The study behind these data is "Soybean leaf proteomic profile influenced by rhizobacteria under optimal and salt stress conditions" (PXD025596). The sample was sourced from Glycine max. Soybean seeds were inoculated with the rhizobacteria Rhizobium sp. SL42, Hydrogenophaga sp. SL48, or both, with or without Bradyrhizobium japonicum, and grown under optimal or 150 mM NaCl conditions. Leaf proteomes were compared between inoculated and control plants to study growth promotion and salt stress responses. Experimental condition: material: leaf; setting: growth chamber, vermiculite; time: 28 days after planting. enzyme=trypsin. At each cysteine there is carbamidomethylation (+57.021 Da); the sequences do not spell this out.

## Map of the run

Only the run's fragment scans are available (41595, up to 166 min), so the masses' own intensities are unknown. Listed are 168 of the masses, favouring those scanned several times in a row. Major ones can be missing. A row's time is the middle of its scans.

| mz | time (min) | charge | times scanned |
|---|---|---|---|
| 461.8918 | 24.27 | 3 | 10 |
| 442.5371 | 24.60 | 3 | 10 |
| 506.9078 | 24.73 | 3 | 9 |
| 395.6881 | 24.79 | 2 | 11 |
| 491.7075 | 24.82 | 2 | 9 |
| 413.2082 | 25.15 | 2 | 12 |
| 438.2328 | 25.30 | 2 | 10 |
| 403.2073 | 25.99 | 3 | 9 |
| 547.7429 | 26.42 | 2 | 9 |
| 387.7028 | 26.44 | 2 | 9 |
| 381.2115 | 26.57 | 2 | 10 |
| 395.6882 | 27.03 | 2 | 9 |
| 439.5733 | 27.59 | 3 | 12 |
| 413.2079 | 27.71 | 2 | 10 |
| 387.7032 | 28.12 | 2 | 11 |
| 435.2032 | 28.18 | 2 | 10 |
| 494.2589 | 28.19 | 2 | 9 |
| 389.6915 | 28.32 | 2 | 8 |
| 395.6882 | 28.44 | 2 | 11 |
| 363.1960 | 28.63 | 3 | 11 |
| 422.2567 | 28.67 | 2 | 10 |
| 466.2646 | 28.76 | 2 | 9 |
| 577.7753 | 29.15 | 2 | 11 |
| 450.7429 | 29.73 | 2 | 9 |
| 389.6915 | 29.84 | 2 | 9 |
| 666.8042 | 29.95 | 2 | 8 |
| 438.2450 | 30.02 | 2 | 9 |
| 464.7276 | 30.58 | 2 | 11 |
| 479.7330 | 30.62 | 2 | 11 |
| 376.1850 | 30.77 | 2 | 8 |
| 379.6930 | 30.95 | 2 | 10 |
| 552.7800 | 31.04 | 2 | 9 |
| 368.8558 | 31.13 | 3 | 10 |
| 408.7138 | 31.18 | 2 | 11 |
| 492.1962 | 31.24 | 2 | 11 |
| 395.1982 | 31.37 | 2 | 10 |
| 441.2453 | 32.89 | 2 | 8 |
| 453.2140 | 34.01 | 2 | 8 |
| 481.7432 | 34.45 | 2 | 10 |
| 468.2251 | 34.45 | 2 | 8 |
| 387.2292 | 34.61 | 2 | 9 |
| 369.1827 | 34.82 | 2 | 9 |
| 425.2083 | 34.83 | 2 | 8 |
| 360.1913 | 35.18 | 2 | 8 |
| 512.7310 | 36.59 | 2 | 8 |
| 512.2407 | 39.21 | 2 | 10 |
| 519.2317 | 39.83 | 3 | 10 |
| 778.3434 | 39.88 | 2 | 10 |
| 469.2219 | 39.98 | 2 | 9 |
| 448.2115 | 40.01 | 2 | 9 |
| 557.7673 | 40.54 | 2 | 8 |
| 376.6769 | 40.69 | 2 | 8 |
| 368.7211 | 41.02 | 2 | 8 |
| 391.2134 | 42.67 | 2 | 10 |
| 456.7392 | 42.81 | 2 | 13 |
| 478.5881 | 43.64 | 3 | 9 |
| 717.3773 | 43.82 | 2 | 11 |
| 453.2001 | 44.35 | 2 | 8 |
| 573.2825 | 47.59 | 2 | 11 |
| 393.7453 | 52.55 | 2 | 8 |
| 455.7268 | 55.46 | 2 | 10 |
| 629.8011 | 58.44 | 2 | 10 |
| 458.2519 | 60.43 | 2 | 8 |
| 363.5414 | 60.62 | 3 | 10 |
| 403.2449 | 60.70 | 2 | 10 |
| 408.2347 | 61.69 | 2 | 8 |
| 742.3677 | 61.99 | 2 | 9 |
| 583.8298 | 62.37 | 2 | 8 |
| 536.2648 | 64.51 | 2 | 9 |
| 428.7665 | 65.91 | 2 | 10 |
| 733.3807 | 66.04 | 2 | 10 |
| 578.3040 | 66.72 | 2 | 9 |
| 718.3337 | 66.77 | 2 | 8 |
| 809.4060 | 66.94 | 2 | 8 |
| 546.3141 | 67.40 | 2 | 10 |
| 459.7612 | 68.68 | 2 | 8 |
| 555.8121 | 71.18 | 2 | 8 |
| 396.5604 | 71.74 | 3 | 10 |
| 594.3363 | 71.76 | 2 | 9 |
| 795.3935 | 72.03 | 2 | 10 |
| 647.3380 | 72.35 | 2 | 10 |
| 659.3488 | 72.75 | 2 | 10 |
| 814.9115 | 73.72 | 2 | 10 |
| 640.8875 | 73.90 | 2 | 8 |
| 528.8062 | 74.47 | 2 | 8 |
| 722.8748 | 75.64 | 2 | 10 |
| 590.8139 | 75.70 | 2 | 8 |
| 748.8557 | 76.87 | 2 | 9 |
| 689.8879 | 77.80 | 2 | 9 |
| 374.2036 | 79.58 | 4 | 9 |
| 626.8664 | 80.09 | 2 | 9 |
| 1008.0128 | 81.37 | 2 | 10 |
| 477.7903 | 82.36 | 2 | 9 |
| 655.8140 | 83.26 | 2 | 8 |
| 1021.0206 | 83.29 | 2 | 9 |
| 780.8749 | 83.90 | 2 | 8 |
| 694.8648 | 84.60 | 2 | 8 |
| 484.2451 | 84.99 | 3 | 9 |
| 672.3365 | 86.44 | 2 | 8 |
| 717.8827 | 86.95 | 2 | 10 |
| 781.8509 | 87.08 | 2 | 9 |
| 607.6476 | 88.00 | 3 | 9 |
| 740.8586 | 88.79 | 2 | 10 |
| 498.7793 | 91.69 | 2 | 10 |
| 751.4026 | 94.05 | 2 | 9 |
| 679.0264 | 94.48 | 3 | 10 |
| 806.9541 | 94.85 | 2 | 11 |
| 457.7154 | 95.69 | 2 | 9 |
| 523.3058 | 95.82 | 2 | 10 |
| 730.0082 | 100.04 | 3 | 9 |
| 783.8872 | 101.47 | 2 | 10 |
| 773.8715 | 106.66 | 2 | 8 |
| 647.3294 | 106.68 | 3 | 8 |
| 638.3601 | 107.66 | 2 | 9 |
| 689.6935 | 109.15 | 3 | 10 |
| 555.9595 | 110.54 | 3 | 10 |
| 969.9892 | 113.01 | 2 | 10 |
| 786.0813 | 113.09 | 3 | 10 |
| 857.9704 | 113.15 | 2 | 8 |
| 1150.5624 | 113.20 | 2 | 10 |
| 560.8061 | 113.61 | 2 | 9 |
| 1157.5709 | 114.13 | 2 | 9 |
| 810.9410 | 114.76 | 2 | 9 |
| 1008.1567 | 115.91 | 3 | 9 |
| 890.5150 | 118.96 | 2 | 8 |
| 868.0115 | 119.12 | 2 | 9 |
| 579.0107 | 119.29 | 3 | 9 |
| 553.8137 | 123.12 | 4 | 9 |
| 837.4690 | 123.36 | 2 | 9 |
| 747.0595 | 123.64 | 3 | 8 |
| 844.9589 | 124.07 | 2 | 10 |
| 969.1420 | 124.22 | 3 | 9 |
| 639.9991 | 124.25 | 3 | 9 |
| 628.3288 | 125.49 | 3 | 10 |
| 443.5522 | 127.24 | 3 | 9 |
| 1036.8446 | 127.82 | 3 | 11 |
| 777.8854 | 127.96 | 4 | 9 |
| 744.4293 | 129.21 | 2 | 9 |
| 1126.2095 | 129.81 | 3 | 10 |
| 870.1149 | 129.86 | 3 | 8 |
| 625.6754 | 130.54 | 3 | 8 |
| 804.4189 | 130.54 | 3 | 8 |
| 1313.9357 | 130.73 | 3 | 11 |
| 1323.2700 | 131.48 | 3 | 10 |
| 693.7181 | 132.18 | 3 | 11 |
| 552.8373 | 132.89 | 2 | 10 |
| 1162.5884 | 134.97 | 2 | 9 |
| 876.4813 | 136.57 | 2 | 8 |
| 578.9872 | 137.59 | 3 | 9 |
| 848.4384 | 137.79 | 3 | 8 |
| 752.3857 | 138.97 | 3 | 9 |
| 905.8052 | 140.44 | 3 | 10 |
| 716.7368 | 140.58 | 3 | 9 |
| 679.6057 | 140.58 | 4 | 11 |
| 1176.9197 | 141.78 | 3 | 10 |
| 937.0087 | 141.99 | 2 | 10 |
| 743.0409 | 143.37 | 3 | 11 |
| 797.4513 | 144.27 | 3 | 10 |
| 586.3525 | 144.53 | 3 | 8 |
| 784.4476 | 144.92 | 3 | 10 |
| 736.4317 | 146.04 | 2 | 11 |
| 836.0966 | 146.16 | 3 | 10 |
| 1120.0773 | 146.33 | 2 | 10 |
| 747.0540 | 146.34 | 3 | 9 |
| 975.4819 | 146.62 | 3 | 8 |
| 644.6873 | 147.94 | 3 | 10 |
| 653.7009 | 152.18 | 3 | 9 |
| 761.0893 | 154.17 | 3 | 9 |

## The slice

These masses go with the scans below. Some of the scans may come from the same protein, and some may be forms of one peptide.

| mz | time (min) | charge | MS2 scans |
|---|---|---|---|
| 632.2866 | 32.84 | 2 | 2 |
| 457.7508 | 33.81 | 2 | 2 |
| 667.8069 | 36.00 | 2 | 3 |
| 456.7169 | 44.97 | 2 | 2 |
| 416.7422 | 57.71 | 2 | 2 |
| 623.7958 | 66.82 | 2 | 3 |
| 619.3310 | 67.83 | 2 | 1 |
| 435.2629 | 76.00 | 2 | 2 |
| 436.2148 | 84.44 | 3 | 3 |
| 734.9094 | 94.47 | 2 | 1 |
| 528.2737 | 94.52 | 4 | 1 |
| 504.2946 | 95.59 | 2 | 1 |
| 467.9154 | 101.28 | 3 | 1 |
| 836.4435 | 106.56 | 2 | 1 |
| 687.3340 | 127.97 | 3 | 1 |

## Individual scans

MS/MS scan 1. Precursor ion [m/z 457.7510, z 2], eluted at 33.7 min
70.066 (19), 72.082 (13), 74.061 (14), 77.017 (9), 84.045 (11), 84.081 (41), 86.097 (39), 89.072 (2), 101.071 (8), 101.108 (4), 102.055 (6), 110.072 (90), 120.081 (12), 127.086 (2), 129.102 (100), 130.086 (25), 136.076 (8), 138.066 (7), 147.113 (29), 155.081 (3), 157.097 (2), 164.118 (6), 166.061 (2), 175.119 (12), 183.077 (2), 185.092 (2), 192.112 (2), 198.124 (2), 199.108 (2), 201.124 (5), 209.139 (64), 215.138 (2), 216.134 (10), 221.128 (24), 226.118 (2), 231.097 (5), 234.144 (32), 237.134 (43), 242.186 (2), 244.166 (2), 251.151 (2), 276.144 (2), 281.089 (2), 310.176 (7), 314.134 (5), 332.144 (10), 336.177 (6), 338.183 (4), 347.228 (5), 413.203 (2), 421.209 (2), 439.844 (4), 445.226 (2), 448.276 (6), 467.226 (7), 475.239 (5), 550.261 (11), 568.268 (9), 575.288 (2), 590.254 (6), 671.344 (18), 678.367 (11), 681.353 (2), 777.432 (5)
First choice: HVTETLSK
Assignment confidence: 99%
Source protein: Sucrose-phosphatase (LOC100800397, I1L9P5)
What each peak is:
* 129.10 = y1-H2O
* 110.07 = imm. H
* 209.14 = a2
* 237.13 = b2
* 84.08 = imm. K-NH3
* 86.10 = imm. L/I
* 234.14 = y2
* 147.11 = y1
* 130.09 = y1-NH3
* 74.06 = imm. T
* 72.08 = imm. V
* 678.37 = y6
* 84.05 = imm. E-H2O
* 550.26 = b5-H2O
* 216.13 = y2-H2O
* 332.14 = internal-TET
* 568.27 = b5
* 467.23 = b4
* 102.06 = imm. E
* 448.28 = y4
* 347.23 = y3
* 777.43 = y7
* 231.10 = internal-TE
* 201.12 = internal-VT
* 314.13 = internal-TET-H2O
* 101.11 = imm. K
* 338.18 = b3
* 681.35 = b6
* 445.23 = internal-TETL
* 215.14 = internal-TL

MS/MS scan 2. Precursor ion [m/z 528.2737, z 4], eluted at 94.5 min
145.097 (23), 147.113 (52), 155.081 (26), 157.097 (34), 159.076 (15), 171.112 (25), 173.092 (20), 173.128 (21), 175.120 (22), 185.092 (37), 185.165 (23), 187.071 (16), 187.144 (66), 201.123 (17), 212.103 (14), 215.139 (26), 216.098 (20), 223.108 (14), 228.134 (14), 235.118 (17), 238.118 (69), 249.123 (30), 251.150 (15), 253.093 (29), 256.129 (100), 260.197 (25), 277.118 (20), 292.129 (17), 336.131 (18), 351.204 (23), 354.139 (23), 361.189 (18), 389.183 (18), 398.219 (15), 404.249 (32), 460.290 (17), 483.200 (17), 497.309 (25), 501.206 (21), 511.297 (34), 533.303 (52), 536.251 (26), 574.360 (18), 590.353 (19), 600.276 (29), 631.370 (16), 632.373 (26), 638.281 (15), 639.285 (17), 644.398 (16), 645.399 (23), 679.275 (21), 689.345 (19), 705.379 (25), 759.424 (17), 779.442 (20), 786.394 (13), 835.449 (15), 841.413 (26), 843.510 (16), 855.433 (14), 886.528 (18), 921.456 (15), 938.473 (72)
First choice: ATTLPSGFFIHPSGADHNIK
Assignment confidence: 90%
Source protein: Sucrose-phosphatase (LOC100800397, I1L9P5)
What each peak is:
* 256.13 = b3-H2O
* 938.47 = y9
* 147.11 = y1
* 511.30 = y4
* 841.41 = y8
* 155.08 = b2-H2O
* 536.25 = internal-PSGFF
* 260.20 = y2
* 145.10 = a2
* 216.10 = internal-SGA
* 173.09 = b2
* 389.18 = internal-PSGF
* 292.13 = internal-SGF
* 921.46 = y9-NH3
* 398.22 = internal-FIH

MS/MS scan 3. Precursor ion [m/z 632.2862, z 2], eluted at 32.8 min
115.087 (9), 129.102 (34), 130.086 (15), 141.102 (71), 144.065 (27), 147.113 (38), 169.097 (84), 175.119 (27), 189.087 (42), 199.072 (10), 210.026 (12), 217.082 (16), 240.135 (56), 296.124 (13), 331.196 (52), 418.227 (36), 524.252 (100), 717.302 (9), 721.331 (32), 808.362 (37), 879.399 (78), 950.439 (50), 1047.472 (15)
First choice: DTPAASSSESPSK
Assignment confidence: 99%
Source protein: Uncharacterized protein (LOC100526984, C6T2Y2)
What each peak is:
* 524.25 = y11^2
* 169.10 = internal-PA
* 879.40 = y9
* 141.10 = internal-PA-CO
* 240.14 = internal-PAA
* 331.20 = y3
* 950.44 = y10
* 189.09 = a2
* 147.11 = y1
* 808.36 = y8
* 418.23 = y4
* 129.10 = y1-H2O
* 721.33 = y7
* 217.08 = b2
* 130.09 = y1-NH3
* 296.12 = b3-H2O
* 199.07 = b2-H2O
* 717.30 = b8

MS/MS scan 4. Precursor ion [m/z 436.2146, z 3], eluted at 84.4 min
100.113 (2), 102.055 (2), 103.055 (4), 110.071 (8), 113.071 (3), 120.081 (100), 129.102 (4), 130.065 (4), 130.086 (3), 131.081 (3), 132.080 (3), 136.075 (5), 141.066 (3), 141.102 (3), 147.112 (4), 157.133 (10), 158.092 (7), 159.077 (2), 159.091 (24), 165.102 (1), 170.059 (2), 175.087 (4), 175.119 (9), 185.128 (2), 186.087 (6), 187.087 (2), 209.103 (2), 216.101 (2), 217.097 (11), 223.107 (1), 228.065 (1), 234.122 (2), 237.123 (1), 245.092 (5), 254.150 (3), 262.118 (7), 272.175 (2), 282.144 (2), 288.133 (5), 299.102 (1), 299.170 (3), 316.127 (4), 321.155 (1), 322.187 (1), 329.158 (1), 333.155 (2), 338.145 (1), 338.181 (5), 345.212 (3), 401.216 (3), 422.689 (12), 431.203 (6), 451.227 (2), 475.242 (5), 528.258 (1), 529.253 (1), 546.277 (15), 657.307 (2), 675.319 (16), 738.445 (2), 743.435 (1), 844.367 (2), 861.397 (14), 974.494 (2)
First choice: FNALWEAHYR
Assignment confidence: 99%
Source protein: Sucrose-phosphatase (LOC100800397, I1L9P5)
What each peak is:
* 120.08 = imm. F
* 159.09 = imm. W
* 675.32 = y5
* 546.28 = y4
* 861.40 = y6
* 422.69 = y6-NH3^2
* 157.13 = internal-AL-CO
* 175.12 = y1
* 110.07 = imm. H
* 262.12 = b2
* 158.09 = y1-NH3
* 186.09 = internal-NA
* 431.20 = y6^2
* 475.24 = y3
* 338.18 = y2
* 245.09 = b2-NH3
* 136.08 = imm. Y
* 316.13 = b3-NH3
* 299.17 = internal-NAL
* 234.12 = a2
* 657.31 = y5-H2O
* 844.37 = y6-NH3
* 102.06 = imm. E
* 209.10 = internal-AH
* 333.16 = b3
* 185.13 = internal-AL
* 321.16 = y2-NH3
* 338.15 = internal-EAH
* 329.16 = y5-H2O^2
* 529.25 = y4-NH3

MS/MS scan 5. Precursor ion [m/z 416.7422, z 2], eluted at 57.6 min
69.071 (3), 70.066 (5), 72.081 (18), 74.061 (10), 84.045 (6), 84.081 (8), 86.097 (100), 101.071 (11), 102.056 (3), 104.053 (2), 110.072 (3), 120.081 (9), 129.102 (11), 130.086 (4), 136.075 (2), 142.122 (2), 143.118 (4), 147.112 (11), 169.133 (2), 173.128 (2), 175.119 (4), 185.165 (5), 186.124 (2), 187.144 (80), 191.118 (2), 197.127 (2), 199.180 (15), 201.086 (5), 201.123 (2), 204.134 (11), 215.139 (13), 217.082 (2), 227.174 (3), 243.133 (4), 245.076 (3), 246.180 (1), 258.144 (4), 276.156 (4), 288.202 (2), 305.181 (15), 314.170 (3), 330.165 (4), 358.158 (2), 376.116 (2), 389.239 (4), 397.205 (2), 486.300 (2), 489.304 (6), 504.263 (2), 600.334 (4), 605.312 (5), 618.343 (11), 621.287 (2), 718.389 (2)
First choice: TLEALTGK
Assignment confidence: 98%
Source protein: Uncharacterized protein (LOC100526984, C6T2Y2)
What each peak is:
* 86.10 = imm. L/I
* 187.14 = a2
* 305.18 = y3
* 215.14 = b2
* 204.13 = y2
* 129.10 = y1-H2O
* 147.11 = y1
* 618.34 = y6
* 74.06 = a1
* 84.08 = imm. K-NH3
* 84.05 = imm. E-H2O
* 489.30 = y5
* 201.09 = internal-EA
* 130.09 = y1-NH3
* 243.13 = internal-LE
* 600.33 = y6-H2O
* 102.06 = imm. E
* 314.17 = internal-LEA
* 201.12 = y4-NH3^2
* 397.21 = b4-H2O
* 186.12 = y2-H2O
* 197.13 = b2-H2O

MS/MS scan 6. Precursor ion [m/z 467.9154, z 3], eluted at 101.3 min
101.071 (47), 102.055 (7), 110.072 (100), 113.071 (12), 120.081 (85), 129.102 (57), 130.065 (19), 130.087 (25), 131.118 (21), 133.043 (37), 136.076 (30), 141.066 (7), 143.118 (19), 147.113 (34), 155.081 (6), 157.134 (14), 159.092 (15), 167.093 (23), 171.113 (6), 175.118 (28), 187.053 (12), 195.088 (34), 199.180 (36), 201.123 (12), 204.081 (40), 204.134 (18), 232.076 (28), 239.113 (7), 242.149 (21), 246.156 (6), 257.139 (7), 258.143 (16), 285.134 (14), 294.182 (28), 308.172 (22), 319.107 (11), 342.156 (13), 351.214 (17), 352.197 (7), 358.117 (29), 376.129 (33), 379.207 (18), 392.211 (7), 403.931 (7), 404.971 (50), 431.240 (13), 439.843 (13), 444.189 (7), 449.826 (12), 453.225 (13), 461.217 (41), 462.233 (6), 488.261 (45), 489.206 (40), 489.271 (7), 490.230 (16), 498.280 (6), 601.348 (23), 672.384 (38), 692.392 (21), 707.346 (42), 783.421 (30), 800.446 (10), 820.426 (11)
First choice: CASGIIQAIGHFK
Assignment confidence: 99%
Source protein: Sucrose-phosphatase (LOC100800397, I1L9P5)
What each peak is:
* 110.07 = imm. H
* 120.08 = imm. F
* 129.10 = y1-H2O
* 101.07 = imm. Q
* 488.26 = y4
* 204.08 = a2
* 672.38 = y6
* 133.04 = a1
* 147.11 = y1
* 195.09 = internal-GH
* 376.13 = b4
* 783.42 = y7-NH3
* 358.12 = b4-H2O
* 232.08 = b2
* 294.18 = y2
* 130.09 = y1-NH3
* 601.35 = y5
* 167.09 = internal-GH-CO
* 308.17 = internal-IGH
* 242.15 = internal-IQ
* 143.12 = internal-GI-CO
* 379.21 = internal-AIGH
* 258.14 = internal-SGI
* 285.13 = internal-HF
* 342.16 = internal-GHF
* 431.24 = y3
* 319.11 = b3
* 800.45 = y7
* 257.14 = internal-HF-CO
* 392.21 = y7-NH3^2
* 171.11 = internal-GI

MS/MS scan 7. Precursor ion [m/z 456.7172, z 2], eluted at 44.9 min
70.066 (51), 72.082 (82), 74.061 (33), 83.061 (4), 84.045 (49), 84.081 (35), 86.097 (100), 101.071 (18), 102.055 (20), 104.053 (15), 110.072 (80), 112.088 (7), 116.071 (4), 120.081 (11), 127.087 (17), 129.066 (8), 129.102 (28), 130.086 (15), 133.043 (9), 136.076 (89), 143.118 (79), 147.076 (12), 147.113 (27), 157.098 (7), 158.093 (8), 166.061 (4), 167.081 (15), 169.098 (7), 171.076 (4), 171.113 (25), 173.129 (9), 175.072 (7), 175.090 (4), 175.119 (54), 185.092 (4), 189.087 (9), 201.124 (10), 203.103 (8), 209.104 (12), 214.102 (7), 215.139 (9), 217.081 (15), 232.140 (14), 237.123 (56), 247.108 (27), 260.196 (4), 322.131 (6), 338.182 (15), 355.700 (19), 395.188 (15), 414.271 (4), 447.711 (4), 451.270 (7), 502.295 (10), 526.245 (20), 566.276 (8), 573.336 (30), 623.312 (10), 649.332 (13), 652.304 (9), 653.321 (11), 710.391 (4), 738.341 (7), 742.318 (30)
First choice: AVSEMYGR
Assignment confidence: 90%
Source protein: 5'-nucleotidase (LOC100800826, I1LYF7)
What each peak is:
* 136.08 = imm. Y
* 72.08 = imm. V
* 143.12 = a2
* 175.12 = y1
* 84.05 = imm. E-H2O
* 742.32 = y6
* 171.11 = b2
* 102.06 = imm. E
* 526.25 = y4
* 104.05 = imm. M
* 232.14 = y2
* 158.09 = y1-NH3
* 112.09 = imm. R-NH3
* 447.71 = parent-H2O^2

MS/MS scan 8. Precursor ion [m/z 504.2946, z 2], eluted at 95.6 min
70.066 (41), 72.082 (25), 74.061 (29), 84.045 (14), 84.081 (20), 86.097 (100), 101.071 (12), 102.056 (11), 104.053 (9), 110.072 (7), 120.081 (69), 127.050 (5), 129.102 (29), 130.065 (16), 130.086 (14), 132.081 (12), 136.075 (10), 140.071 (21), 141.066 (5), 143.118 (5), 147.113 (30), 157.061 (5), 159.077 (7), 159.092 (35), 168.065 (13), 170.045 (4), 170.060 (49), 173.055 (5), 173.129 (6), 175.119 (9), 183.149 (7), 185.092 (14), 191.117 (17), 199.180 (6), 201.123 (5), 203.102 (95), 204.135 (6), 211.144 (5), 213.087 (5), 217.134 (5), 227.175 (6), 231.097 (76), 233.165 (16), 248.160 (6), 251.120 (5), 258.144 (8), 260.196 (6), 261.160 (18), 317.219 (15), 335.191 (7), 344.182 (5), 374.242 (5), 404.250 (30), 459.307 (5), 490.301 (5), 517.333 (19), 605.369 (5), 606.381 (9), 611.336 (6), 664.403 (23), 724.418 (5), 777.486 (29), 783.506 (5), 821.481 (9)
First choice: TELFISGLK
Assignment confidence: 99%
Source protein: Sucrose-phosphatase (LOC100800397, I1L9P5)
What each peak is:
* 86.10 = imm. L/I
* 203.10 = a2
* 231.10 = b2
* 120.08 = imm. F
* 404.25 = y4
* 147.11 = y1
* 129.10 = y1-H2O
* 74.06 = a1
* 777.49 = y7
* 664.40 = y6
* 84.08 = imm. K-NH3
* 517.33 = y5
* 261.16 = internal-LF
* 233.17 = internal-LF-CO
* 317.22 = y3
* 84.05 = imm. E-H2O
* 130.09 = y1-NH3
* 102.06 = imm. E
* 258.14 = internal-ISG
* 173.13 = internal-IS-CO
* 260.20 = y2
* 213.09 = b2-H2O
* 201.12 = internal-IS
* 374.24 = internal-LFI
* 344.18 = b3

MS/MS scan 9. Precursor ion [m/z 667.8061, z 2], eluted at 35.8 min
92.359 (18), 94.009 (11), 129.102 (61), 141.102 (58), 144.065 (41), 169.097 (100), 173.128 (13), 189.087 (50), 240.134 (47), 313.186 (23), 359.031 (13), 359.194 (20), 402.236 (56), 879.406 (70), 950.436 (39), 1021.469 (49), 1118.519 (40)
Compared with scan 3, this peptide measures about 71.04 Da heavier. Moved by the same mass: that scan's y3 to 402.24 (y4 here), y8 to 879.41 (y9 here), y9 to 950.44 (y10 here), y10 to 1021.47 (y11 here).
First choice: DTPAASSSESPSKA
Assignment confidence: 90%
Source protein: Uncharacterized protein (LOC100526984, C6T2Y2)
What each peak is:
* 169.10 = internal-PA
* 879.41 = y9
* 141.10 = internal-PA-CO
* 402.24 = y4
* 189.09 = a2
* 1021.47 = y11
* 240.13 = internal-PAA
* 1118.52 = y12
* 950.44 = y10
* 313.19 = internal-PSK

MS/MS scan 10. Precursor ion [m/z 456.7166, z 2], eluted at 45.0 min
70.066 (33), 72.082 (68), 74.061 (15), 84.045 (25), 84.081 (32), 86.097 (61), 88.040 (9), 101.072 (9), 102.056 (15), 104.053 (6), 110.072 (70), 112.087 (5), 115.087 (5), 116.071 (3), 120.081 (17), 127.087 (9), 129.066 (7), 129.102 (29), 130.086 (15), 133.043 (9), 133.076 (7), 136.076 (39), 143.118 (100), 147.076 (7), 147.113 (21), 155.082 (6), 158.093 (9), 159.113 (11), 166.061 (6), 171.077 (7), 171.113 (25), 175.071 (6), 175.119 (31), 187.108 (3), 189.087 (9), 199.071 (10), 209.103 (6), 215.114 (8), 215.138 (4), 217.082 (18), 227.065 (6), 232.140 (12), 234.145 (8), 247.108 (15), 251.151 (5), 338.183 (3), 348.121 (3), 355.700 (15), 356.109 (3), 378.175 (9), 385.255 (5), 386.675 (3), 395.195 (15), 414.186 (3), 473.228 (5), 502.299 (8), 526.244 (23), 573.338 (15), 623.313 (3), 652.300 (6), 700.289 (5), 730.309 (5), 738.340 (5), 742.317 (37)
The same precursor as scan 7 and at about the same time. The peaks in common include that scan's b2, y1, y2, y4 and y6.
First choice: AVSEMYGR
Assignment confidence: 95%
Source protein: 5'-nucleotidase (LOC100800826, I1LYF7)
What each peak is:
* 143.12 = a2
* 72.08 = imm. V
* 136.08 = imm. Y
* 742.32 = y6
* 175.12 = y1
* 84.05 = imm. E-H2O
* 171.11 = b2
* 526.24 = y4
* 102.06 = imm. E
* 232.14 = y2
* 378.18 = y3-NH3
* 158.09 = y1-NH3
* 215.11 = y2-NH3
* 104.05 = imm. M
* 112.09 = imm. R-NH3
* 348.12 = internal-SEM

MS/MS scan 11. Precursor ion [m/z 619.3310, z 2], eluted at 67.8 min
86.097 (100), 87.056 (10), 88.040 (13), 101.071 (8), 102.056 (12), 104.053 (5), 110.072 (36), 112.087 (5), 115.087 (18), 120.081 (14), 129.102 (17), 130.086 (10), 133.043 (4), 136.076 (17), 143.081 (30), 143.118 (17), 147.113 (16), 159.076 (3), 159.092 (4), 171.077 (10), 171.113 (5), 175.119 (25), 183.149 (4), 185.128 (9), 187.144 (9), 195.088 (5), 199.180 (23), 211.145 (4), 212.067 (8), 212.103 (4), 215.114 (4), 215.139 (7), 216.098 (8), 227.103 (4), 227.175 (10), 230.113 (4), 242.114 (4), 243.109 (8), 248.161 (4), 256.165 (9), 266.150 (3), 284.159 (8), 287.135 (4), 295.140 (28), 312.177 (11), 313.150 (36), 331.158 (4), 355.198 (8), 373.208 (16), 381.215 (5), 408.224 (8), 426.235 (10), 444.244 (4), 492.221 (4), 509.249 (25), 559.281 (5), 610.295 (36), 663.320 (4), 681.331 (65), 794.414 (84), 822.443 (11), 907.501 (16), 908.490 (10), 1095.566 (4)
First choice: AASTILATGGYGR
Assignment confidence: 99%
Source protein: Succinate dehydrogenase [ubiquinone] flavoprotein subunit, mitochondrial (LOC100818379, I1LHR7)
What each peak is:
* 86.10 = imm. L/I
* 794.41 = y8
* 681.33 = y7
* 610.30 = y6
* 313.15 = b4-H2O
* 143.08 = b2
* 509.25 = y5
* 175.12 = y1
* 199.18 = internal-IL-CO
* 115.09 = a2
* 136.08 = imm. Y
* 373.21 = internal-ASTI
* 907.50 = y9
* 227.18 = internal-IL
* 426.24 = b5-H2O
* 187.14 = internal-TI-CO
* 185.13 = internal-LA
* 216.10 = internal-TGG
* 215.14 = internal-TI
* 112.09 = imm. R-NH3
* 230.11 = b3
* 215.11 = y2-NH3
* 444.24 = b5
* 212.10 = b3-H2O
* 287.14 = internal-ATGG
* 331.16 = b4
* 1095.57 = y11
* 492.22 = y5-NH3
* 663.32 = y7-H2O
* 159.08 = internal-AS

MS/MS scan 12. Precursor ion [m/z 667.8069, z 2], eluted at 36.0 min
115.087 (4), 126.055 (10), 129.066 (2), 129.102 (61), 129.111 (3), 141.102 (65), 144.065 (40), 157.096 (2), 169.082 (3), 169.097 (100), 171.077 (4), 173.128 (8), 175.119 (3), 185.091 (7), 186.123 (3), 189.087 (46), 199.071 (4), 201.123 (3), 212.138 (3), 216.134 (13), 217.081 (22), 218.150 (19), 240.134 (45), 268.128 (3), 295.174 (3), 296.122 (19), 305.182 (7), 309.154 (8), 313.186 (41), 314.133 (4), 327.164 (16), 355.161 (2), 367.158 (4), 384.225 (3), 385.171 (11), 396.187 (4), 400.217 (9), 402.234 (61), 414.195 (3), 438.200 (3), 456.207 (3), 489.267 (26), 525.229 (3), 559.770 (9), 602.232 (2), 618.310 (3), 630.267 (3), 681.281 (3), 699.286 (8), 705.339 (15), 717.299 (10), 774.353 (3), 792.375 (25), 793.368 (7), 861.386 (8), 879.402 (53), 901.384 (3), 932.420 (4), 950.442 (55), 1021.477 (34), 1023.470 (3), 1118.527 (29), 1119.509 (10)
The same precursor as scan 9 and at about the same time. Shared peaks include scan 9's y4, y9, y10, y11 and y12.
First choice: DTPAASSSESPSKA
Assignment confidence: 99%
Source protein: Uncharacterized protein (LOC100526984, C6T2Y2)
What each peak is:
* 169.10 = internal-PA
* 141.10 = internal-PA-CO
* 402.23 = y4
* 950.44 = y10
* 879.40 = y9
* 189.09 = a2
* 240.13 = internal-PAA
* 313.19 = internal-PSK
* 1021.48 = y11
* 1118.53 = y12
* 489.27 = y5
* 792.38 = y8
* 217.08 = b2
* 218.15 = y2
* 296.12 = b3-H2O
* 327.16 = internal-PAAS
* 705.34 = y7
* 216.13 = internal-SK
* 385.17 = b4
* 717.30 = b8
* 400.22 = internal-SPSK
* 559.77 = y12^2
* 861.39 = y9-H2O
* 699.29 = b8-H2O
* 305.18 = y3
* 185.09 = internal-SP
* 367.16 = b4-H2O
* 932.42 = y10-H2O
* 199.07 = b2-H2O
* 314.13 = b3
* 630.27 = b7
* 456.21 = b5
* 438.20 = b5-H2O
* 201.12 = y2-NH3
* 295.17 = internal-PSK-H2O
* 618.31 = y6
* 525.23 = b6-H2O
* 774.35 = y8-H2O
* 414.20 = internal-PAASS
* 384.23 = y4-H2O
* 157.10 = internal-SP-CO

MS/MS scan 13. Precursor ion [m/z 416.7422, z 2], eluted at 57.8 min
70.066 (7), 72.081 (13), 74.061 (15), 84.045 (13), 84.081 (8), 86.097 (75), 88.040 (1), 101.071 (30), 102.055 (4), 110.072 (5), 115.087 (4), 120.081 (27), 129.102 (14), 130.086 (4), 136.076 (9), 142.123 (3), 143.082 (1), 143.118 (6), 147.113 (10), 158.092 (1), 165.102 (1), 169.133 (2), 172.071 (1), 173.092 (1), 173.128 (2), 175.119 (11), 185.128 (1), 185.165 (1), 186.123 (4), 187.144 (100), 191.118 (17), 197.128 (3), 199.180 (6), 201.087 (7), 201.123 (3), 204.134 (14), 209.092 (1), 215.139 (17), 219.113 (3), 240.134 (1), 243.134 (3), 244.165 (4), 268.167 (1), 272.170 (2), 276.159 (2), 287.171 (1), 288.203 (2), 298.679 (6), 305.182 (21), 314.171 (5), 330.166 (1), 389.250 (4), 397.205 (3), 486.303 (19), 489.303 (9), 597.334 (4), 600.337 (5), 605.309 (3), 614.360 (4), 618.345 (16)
The same precursor as scan 5 and at about the same time. Shared peaks include that scan's b2, y1, y2, y3, y5 and y6.
First choice: TLEALTGK
Assignment confidence: 99%
Source protein: Uncharacterized protein (LOC100526984, C6T2Y2)
What each peak is:
* 187.14 = a2
* 86.10 = imm. L/I
* 305.18 = y3
* 215.14 = b2
* 618.35 = y6
* 74.06 = a1
* 204.13 = y2
* 129.10 = y1-H2O
* 84.05 = imm. E-H2O
* 147.11 = y1
* 489.30 = y5
* 84.08 = imm. K-NH3
* 201.09 = internal-EA
* 600.34 = y6-H2O
* 314.17 = internal-LEA
* 102.06 = imm. E
* 130.09 = y1-NH3
* 186.12 = y2-H2O
* 243.13 = internal-LE
* 201.12 = y4-NH3^2
* 197.13 = b2-H2O
* 397.21 = b4-H2O
* 287.17 = y3-H2O
* 185.13 = internal-AL
* 173.09 = internal-EA-CO

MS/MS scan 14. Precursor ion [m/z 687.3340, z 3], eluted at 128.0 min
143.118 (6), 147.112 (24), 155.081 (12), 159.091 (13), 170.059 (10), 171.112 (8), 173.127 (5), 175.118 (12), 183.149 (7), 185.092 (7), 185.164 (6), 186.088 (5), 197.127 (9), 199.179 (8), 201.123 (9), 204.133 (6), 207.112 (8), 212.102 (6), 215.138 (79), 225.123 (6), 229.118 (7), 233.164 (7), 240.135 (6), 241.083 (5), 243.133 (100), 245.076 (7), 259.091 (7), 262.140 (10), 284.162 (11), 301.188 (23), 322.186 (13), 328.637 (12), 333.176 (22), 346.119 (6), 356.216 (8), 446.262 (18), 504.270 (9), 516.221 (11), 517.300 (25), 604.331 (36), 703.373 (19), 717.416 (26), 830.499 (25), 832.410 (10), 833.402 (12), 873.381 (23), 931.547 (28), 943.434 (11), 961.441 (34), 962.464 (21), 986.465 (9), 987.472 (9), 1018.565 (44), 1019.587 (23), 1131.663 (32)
First choice: LGCGQVEELIEEAQDELK
Assignment confidence: 99%
Source protein: Uncharacterized protein (LOC100526984, C6T2Y2)
What each peak is:
* 961.44 = y8
* 147.11 = y1
* 873.38 = b8
* 703.37 = y6
* 516.22 = b5
* 943.43 = y8-H2O
* 832.41 = y7
* 504.27 = y4
* 987.47 = b9+i
* 986.47 = b9
* 171.11 = b2
* 143.12 = a2

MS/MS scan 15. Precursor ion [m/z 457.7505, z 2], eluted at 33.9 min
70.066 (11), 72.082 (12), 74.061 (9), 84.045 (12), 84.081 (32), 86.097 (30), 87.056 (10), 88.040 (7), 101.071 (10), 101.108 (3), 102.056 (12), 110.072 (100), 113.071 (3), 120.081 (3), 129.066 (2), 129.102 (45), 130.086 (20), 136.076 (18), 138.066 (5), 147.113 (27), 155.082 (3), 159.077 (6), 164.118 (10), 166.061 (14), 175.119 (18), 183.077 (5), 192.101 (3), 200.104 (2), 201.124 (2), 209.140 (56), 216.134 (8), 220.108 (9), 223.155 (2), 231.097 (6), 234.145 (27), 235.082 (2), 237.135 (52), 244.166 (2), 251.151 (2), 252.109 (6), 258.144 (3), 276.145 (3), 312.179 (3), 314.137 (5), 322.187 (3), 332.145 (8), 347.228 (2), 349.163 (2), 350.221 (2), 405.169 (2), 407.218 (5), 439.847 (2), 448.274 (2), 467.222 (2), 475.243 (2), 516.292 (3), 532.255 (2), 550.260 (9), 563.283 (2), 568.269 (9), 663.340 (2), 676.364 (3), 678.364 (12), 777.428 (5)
Same precursor as scan 1 and at about the same time. Recurring here: that scan's b4, b5, y1, y2, y3, y4, y6 and y7.
First choice: HVTETLSK
Assignment confidence: 99%
Source protein: Sucrose-phosphatase (LOC100800397, I1L9P5)
What each peak is:
* 110.07 = imm. H
* 209.14 = a2
* 237.14 = b2
* 129.10 = y1-H2O
* 84.08 = imm. K-NH3
* 86.10 = imm. L/I
* 234.15 = y2
* 147.11 = y1
* 130.09 = y1-NH3
* 678.36 = y6
* 72.08 = imm. V
* 102.06 = imm. E
* 84.05 = imm. E-H2O
* 568.27 = b5
* 550.26 = b5-H2O
* 74.06 = imm. T
* 332.15 = internal-TET
* 216.13 = y2-H2O
* 231.10 = internal-TE
* 777.43 = y7
* 101.11 = imm. K
* 663.34 = b6-H2O
* 467.22 = b4
* 347.23 = y3
* 448.27 = y4
* 201.12 = internal-VT

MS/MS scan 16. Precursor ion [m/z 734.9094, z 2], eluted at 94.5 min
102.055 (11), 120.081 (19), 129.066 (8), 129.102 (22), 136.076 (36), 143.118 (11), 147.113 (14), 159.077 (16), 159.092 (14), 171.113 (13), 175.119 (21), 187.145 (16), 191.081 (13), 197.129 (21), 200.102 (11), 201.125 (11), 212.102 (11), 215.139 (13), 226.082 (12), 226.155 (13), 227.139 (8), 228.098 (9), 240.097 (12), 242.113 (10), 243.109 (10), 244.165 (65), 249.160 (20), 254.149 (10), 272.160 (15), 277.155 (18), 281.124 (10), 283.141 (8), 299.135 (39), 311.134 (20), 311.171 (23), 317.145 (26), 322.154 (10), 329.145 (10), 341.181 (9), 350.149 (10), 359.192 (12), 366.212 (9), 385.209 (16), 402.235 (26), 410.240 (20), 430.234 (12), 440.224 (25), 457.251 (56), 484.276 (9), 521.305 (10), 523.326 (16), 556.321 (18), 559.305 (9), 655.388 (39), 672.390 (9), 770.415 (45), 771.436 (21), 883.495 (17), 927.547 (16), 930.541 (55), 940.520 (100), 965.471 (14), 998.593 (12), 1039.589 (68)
First choice: ASTGIVGLDVVPNAR
Assignment confidence: 99%
Source protein: Uncharacterized protein (LOC100526984, C6T2Y2)
What each peak is:
* 940.52 = y9
* 1039.59 = y10
* 457.25 = y4
* 770.42 = y7
* 655.39 = y6
* 299.14 = b4-H2O
* 402.24 = a5
* 317.15 = b4
* 440.22 = y4-NH3
* 311.17 = internal-VPN
* 175.12 = y1
* 410.24 = internal-VVPN
* 556.32 = y5
* 883.50 = y8
* 385.21 = internal-VGLD
* 159.08 = b2
* 272.16 = internal-TGI
* 430.23 = b5
* 359.19 = internal-STGI
* 254.15 = internal-TGI-H2O
* 242.11 = b3-H2O
* 283.14 = internal-PNA

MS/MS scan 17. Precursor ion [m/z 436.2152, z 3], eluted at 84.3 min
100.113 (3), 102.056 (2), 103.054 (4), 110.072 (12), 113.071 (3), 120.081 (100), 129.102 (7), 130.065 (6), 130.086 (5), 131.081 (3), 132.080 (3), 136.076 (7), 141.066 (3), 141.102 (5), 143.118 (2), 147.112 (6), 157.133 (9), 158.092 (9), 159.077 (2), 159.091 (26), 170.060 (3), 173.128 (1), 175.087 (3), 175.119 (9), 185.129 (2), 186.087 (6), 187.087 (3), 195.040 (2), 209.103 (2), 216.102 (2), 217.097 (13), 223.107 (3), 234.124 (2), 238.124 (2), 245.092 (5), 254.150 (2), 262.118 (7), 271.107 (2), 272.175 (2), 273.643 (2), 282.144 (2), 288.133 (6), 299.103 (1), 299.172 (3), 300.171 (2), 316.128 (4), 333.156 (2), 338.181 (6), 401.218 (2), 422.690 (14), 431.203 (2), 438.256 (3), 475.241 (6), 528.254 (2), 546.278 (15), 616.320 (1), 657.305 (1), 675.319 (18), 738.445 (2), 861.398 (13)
Same precursor as scan 4 and at about the same time. Shared peaks include scan 4's b3, y1, y2, y3, y4, y5, y6 and y6^2.
First choice: FNALWEAHYR
Assignment confidence: 99%
Source protein: Sucrose-phosphatase (LOC100800397, I1L9P5)
What each peak is:
* 120.08 = imm. F
* 159.09 = imm. W
* 675.32 = y5
* 546.28 = y4
* 422.69 = y6-NH3^2
* 861.40 = y6
* 110.07 = imm. H
* 175.12 = y1
* 157.13 = internal-AL-CO
* 158.09 = y1-NH3
* 136.08 = imm. Y
* 262.12 = b2
* 186.09 = internal-NA
* 338.18 = y2
* 475.24 = y3
* 245.09 = b2-NH3
* 316.13 = b3-NH3
* 299.17 = internal-NAL
* 272.18 = internal-LW-CO
* 431.20 = y6^2
* 333.16 = b3
* 300.17 = internal-LW
* 238.12 = y3^2
* 234.12 = a2
* 209.10 = internal-AH
* 273.64 = y4^2
* 185.13 = internal-AL
* 102.06 = imm. E
* 657.31 = y5-H2O

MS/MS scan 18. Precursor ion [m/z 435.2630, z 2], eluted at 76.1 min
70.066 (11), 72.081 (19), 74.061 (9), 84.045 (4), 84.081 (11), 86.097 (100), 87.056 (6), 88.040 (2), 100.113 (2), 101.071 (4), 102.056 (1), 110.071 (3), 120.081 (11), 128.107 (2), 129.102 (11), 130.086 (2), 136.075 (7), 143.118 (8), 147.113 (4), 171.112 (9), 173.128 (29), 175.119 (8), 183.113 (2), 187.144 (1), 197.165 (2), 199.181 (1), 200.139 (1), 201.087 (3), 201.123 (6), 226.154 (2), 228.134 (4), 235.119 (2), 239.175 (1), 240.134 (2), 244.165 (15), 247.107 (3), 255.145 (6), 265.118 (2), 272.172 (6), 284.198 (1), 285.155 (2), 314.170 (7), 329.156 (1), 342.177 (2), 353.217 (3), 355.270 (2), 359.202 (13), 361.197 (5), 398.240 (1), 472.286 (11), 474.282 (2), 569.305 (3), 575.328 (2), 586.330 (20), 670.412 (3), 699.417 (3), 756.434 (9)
First choice: LGLNLSPR
Assignment confidence: 99%
Source protein: Sucrose-phosphatase (LOC100800397, I1L9P5)
What each peak is:
* 86.10 = imm. L/I
* 173.13 = internal-LS-CO
* 586.33 = y5
* 359.20 = y3
* 472.29 = y4
* 70.07 = imm. P
* 171.11 = b2
* 756.43 = y7
* 143.12 = a2
* 175.12 = y1
* 272.17 = y2
* 255.15 = y2-NH3
* 87.06 = imm. N
* 201.12 = internal-LS
* 228.13 = y4-NH3^2
* 699.42 = y6
* 569.31 = y5-NH3
* 183.11 = internal-LS-H2O
* 285.16 = y5-NH3^2
* 342.18 = y3-NH3
* 284.20 = b3
* 398.24 = b4

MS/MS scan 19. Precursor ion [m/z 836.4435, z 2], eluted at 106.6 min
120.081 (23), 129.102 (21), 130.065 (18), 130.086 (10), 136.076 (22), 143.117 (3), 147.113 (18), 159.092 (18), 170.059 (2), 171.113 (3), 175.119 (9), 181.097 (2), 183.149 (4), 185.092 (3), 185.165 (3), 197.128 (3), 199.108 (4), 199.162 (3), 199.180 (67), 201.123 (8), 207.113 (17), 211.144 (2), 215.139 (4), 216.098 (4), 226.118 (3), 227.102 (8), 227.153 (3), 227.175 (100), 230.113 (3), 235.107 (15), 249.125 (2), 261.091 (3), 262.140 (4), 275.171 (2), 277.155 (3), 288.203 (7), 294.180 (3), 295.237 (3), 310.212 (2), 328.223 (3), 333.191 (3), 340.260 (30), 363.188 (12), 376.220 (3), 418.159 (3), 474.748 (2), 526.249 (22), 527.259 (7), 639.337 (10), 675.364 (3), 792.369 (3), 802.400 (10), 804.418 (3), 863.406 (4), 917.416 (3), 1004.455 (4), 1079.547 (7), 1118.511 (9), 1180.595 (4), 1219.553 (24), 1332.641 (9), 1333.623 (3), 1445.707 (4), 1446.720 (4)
First choice: LLLITNSDYLYTDK
Assignment confidence: 99%
Source protein: 5'-nucleotidase (LOC100800826, I1LYF7)
What each peak is:
* 227.18 = b2
* 199.18 = a2
* 340.26 = b3
* 1219.55 = y10
* 526.25 = y4
* 136.08 = imm. Y
* 129.10 = y1-H2O
* 147.11 = y1
* 363.19 = y3
* 130.09 = y1-NH3
* 639.34 = y5
* 802.40 = y6
* 1118.51 = y9
* 1332.64 = y11
* 215.14 = internal-IT
* 1446.72 = y12+i
* 1445.71 = y12
* 1004.46 = y8
* 262.14 = y2
* 216.10 = internal-TN
* 277.16 = internal-YL
* 917.42 = y7
* 328.22 = internal-LIT
* 418.16 = internal-TNSD
* 197.13 = internal-IT-H2O
* 310.21 = internal-LIT-H2O

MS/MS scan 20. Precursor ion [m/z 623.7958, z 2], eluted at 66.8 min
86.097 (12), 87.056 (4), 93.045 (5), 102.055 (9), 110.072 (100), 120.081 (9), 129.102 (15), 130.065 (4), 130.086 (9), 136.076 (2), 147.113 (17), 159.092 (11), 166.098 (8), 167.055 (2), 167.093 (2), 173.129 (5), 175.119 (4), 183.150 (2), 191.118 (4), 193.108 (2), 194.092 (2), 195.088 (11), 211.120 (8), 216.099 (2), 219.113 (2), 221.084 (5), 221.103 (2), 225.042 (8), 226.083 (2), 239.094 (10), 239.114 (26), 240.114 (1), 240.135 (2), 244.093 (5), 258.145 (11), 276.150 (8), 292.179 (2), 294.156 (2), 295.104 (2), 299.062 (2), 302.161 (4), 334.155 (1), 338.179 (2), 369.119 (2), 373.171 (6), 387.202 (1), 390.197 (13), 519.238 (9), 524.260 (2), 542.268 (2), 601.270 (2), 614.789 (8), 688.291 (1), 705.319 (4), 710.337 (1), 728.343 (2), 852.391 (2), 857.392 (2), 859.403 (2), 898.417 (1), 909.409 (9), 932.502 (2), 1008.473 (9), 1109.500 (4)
First choice: HTVGFWENEK
Assignment confidence: 99%
Source protein: Succinate dehydrogenase [ubiquinone] flavoprotein subunit, mitochondrial (LOC100818379, I1LHR7)
What each peak is:
* 110.07 = imm. H
* 239.11 = b2
* 147.11 = y1
* 129.10 = y1-H2O
* 390.20 = y3
* 159.09 = imm. W
* 258.15 = y2-H2O
* 909.41 = y7
* 102.06 = imm. E
* 120.08 = imm. F
* 130.09 = y1-NH3
* 519.24 = y4
* 1008.47 = y8
* 211.12 = a2
* 614.79 = parent-H2O^2
* 373.17 = y3-NH3
* 244.09 = internal-EN
* 705.32 = y5
* 87.06 = imm. N
* 857.39 = b7
* 226.08 = internal-EN-H2O
* 542.27 = b5
* 221.10 = b2-H2O
* 524.26 = b5-H2O
* 852.39 = y6
* 728.34 = b6
* 216.10 = internal-EN-CO
* 338.18 = b3
* 688.29 = y5-NH3
* 334.16 = internal-FW
* 710.34 = b6-H2O

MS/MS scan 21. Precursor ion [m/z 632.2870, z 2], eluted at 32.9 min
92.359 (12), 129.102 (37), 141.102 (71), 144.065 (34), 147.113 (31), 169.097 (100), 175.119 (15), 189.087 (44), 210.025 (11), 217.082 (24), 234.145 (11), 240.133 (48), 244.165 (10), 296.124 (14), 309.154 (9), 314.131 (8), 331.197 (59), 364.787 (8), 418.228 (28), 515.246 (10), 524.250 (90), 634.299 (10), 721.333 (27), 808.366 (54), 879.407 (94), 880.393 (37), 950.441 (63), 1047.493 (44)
Same precursor as scan 3 and at about the same time. The peaks in common include scan 3's y1, y3, y4, y7, y8, y9, y10 and y11^2.
First choice: DTPAASSSESPSK
Assignment confidence: 99%
Source protein: Uncharacterized protein (LOC100526984, C6T2Y2)
What each peak is:
* 169.10 = internal-PA
* 879.41 = y9
* 524.25 = y11^2
* 141.10 = internal-PA-CO
* 950.44 = y10
* 331.20 = y3
* 808.37 = y8
* 240.13 = internal-PAA
* 1047.49 = y11
* 189.09 = a2
* 129.10 = y1-H2O
* 147.11 = y1
* 418.23 = y4
* 721.33 = y7
* 217.08 = b2
* 296.12 = b3-H2O
* 234.15 = y2
* 634.30 = y6
* 515.25 = y11-H2O^2
* 314.13 = b3

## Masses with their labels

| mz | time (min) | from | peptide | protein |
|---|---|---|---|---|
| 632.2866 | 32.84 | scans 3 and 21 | DTPAASSSESPSK | Uncharacterized protein (C6T2Y2) |
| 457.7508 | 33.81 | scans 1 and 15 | HVTETLSK | Sucrose-phosphatase (I1L9P5) |
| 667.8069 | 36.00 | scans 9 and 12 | DTPAASSSESPSKA | Uncharacterized protein (C6T2Y2) |
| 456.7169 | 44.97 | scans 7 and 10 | AVSEMYGR | 5'-nucleotidase (I1LYF7) |
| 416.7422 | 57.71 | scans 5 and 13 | TLEALTGK | Uncharacterized protein (C6T2Y2) |
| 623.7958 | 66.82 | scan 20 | HTVGFWENEK | Succinate dehydrogenase [ubiquinone] flavoprotein subunit, mitochondrial (I1LHR7) |
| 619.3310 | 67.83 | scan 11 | AASTILATGGYGR | Succinate dehydrogenase [ubiquinone] flavoprotein subunit, mitochondrial (I1LHR7) |
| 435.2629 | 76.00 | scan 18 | LGLNLSPR | Sucrose-phosphatase (I1L9P5) |
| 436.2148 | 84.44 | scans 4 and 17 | FNALWEAHYR | Sucrose-phosphatase (I1L9P5) |
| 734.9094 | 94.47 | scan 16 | ASTGIVGLDVVPNAR | Uncharacterized protein (C6T2Y2) |
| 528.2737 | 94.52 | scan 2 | ATTLPSGFFIHPSGADHNIK | Sucrose-phosphatase (I1L9P5) |
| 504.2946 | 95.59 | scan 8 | TELFISGLK | Sucrose-phosphatase (I1L9P5) |
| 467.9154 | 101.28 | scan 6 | CASGIIQAIGHFK | Sucrose-phosphatase (I1L9P5) |
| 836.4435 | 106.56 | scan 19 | LLLITNSDYLYTDK | 5'-nucleotidase (I1LYF7) |
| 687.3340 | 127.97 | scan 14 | LGCGQVEELIEEAQDELK | Uncharacterized protein (C6T2Y2) |

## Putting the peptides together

- Scans 1, 2, 4, 6, 8, 15, 17 and 18: 6 peptides of Sucrose-phosphatase (LOC100800397, I1L9P5). These scans cover residues 34-43, 141-148, 248-268 and 304-332 of its 418 residues.
- Scans 3, 5, 9, 12, 13, 14, 16 and 21: 5 peptides of Uncharacterized protein (LOC100526984, C6T2Y2). These scans cover residues 16-30, 81-98 and 145-166 of its 166 residues.
- Scans 7, 10 and 19: 2 peptides of 5'-nucleotidase (LOC100800826, I1LYF7). These scans cover residues 240-247 and 345-358 of its 626 residues.
- Scans 11 and 20: 2 peptides of Succinate dehydrogenase [ubiquinone] flavoprotein subunit, mitochondrial (LOC100818379, I1LHR7). These scans cover residues 234-246 and 594-603 of its 630 residues.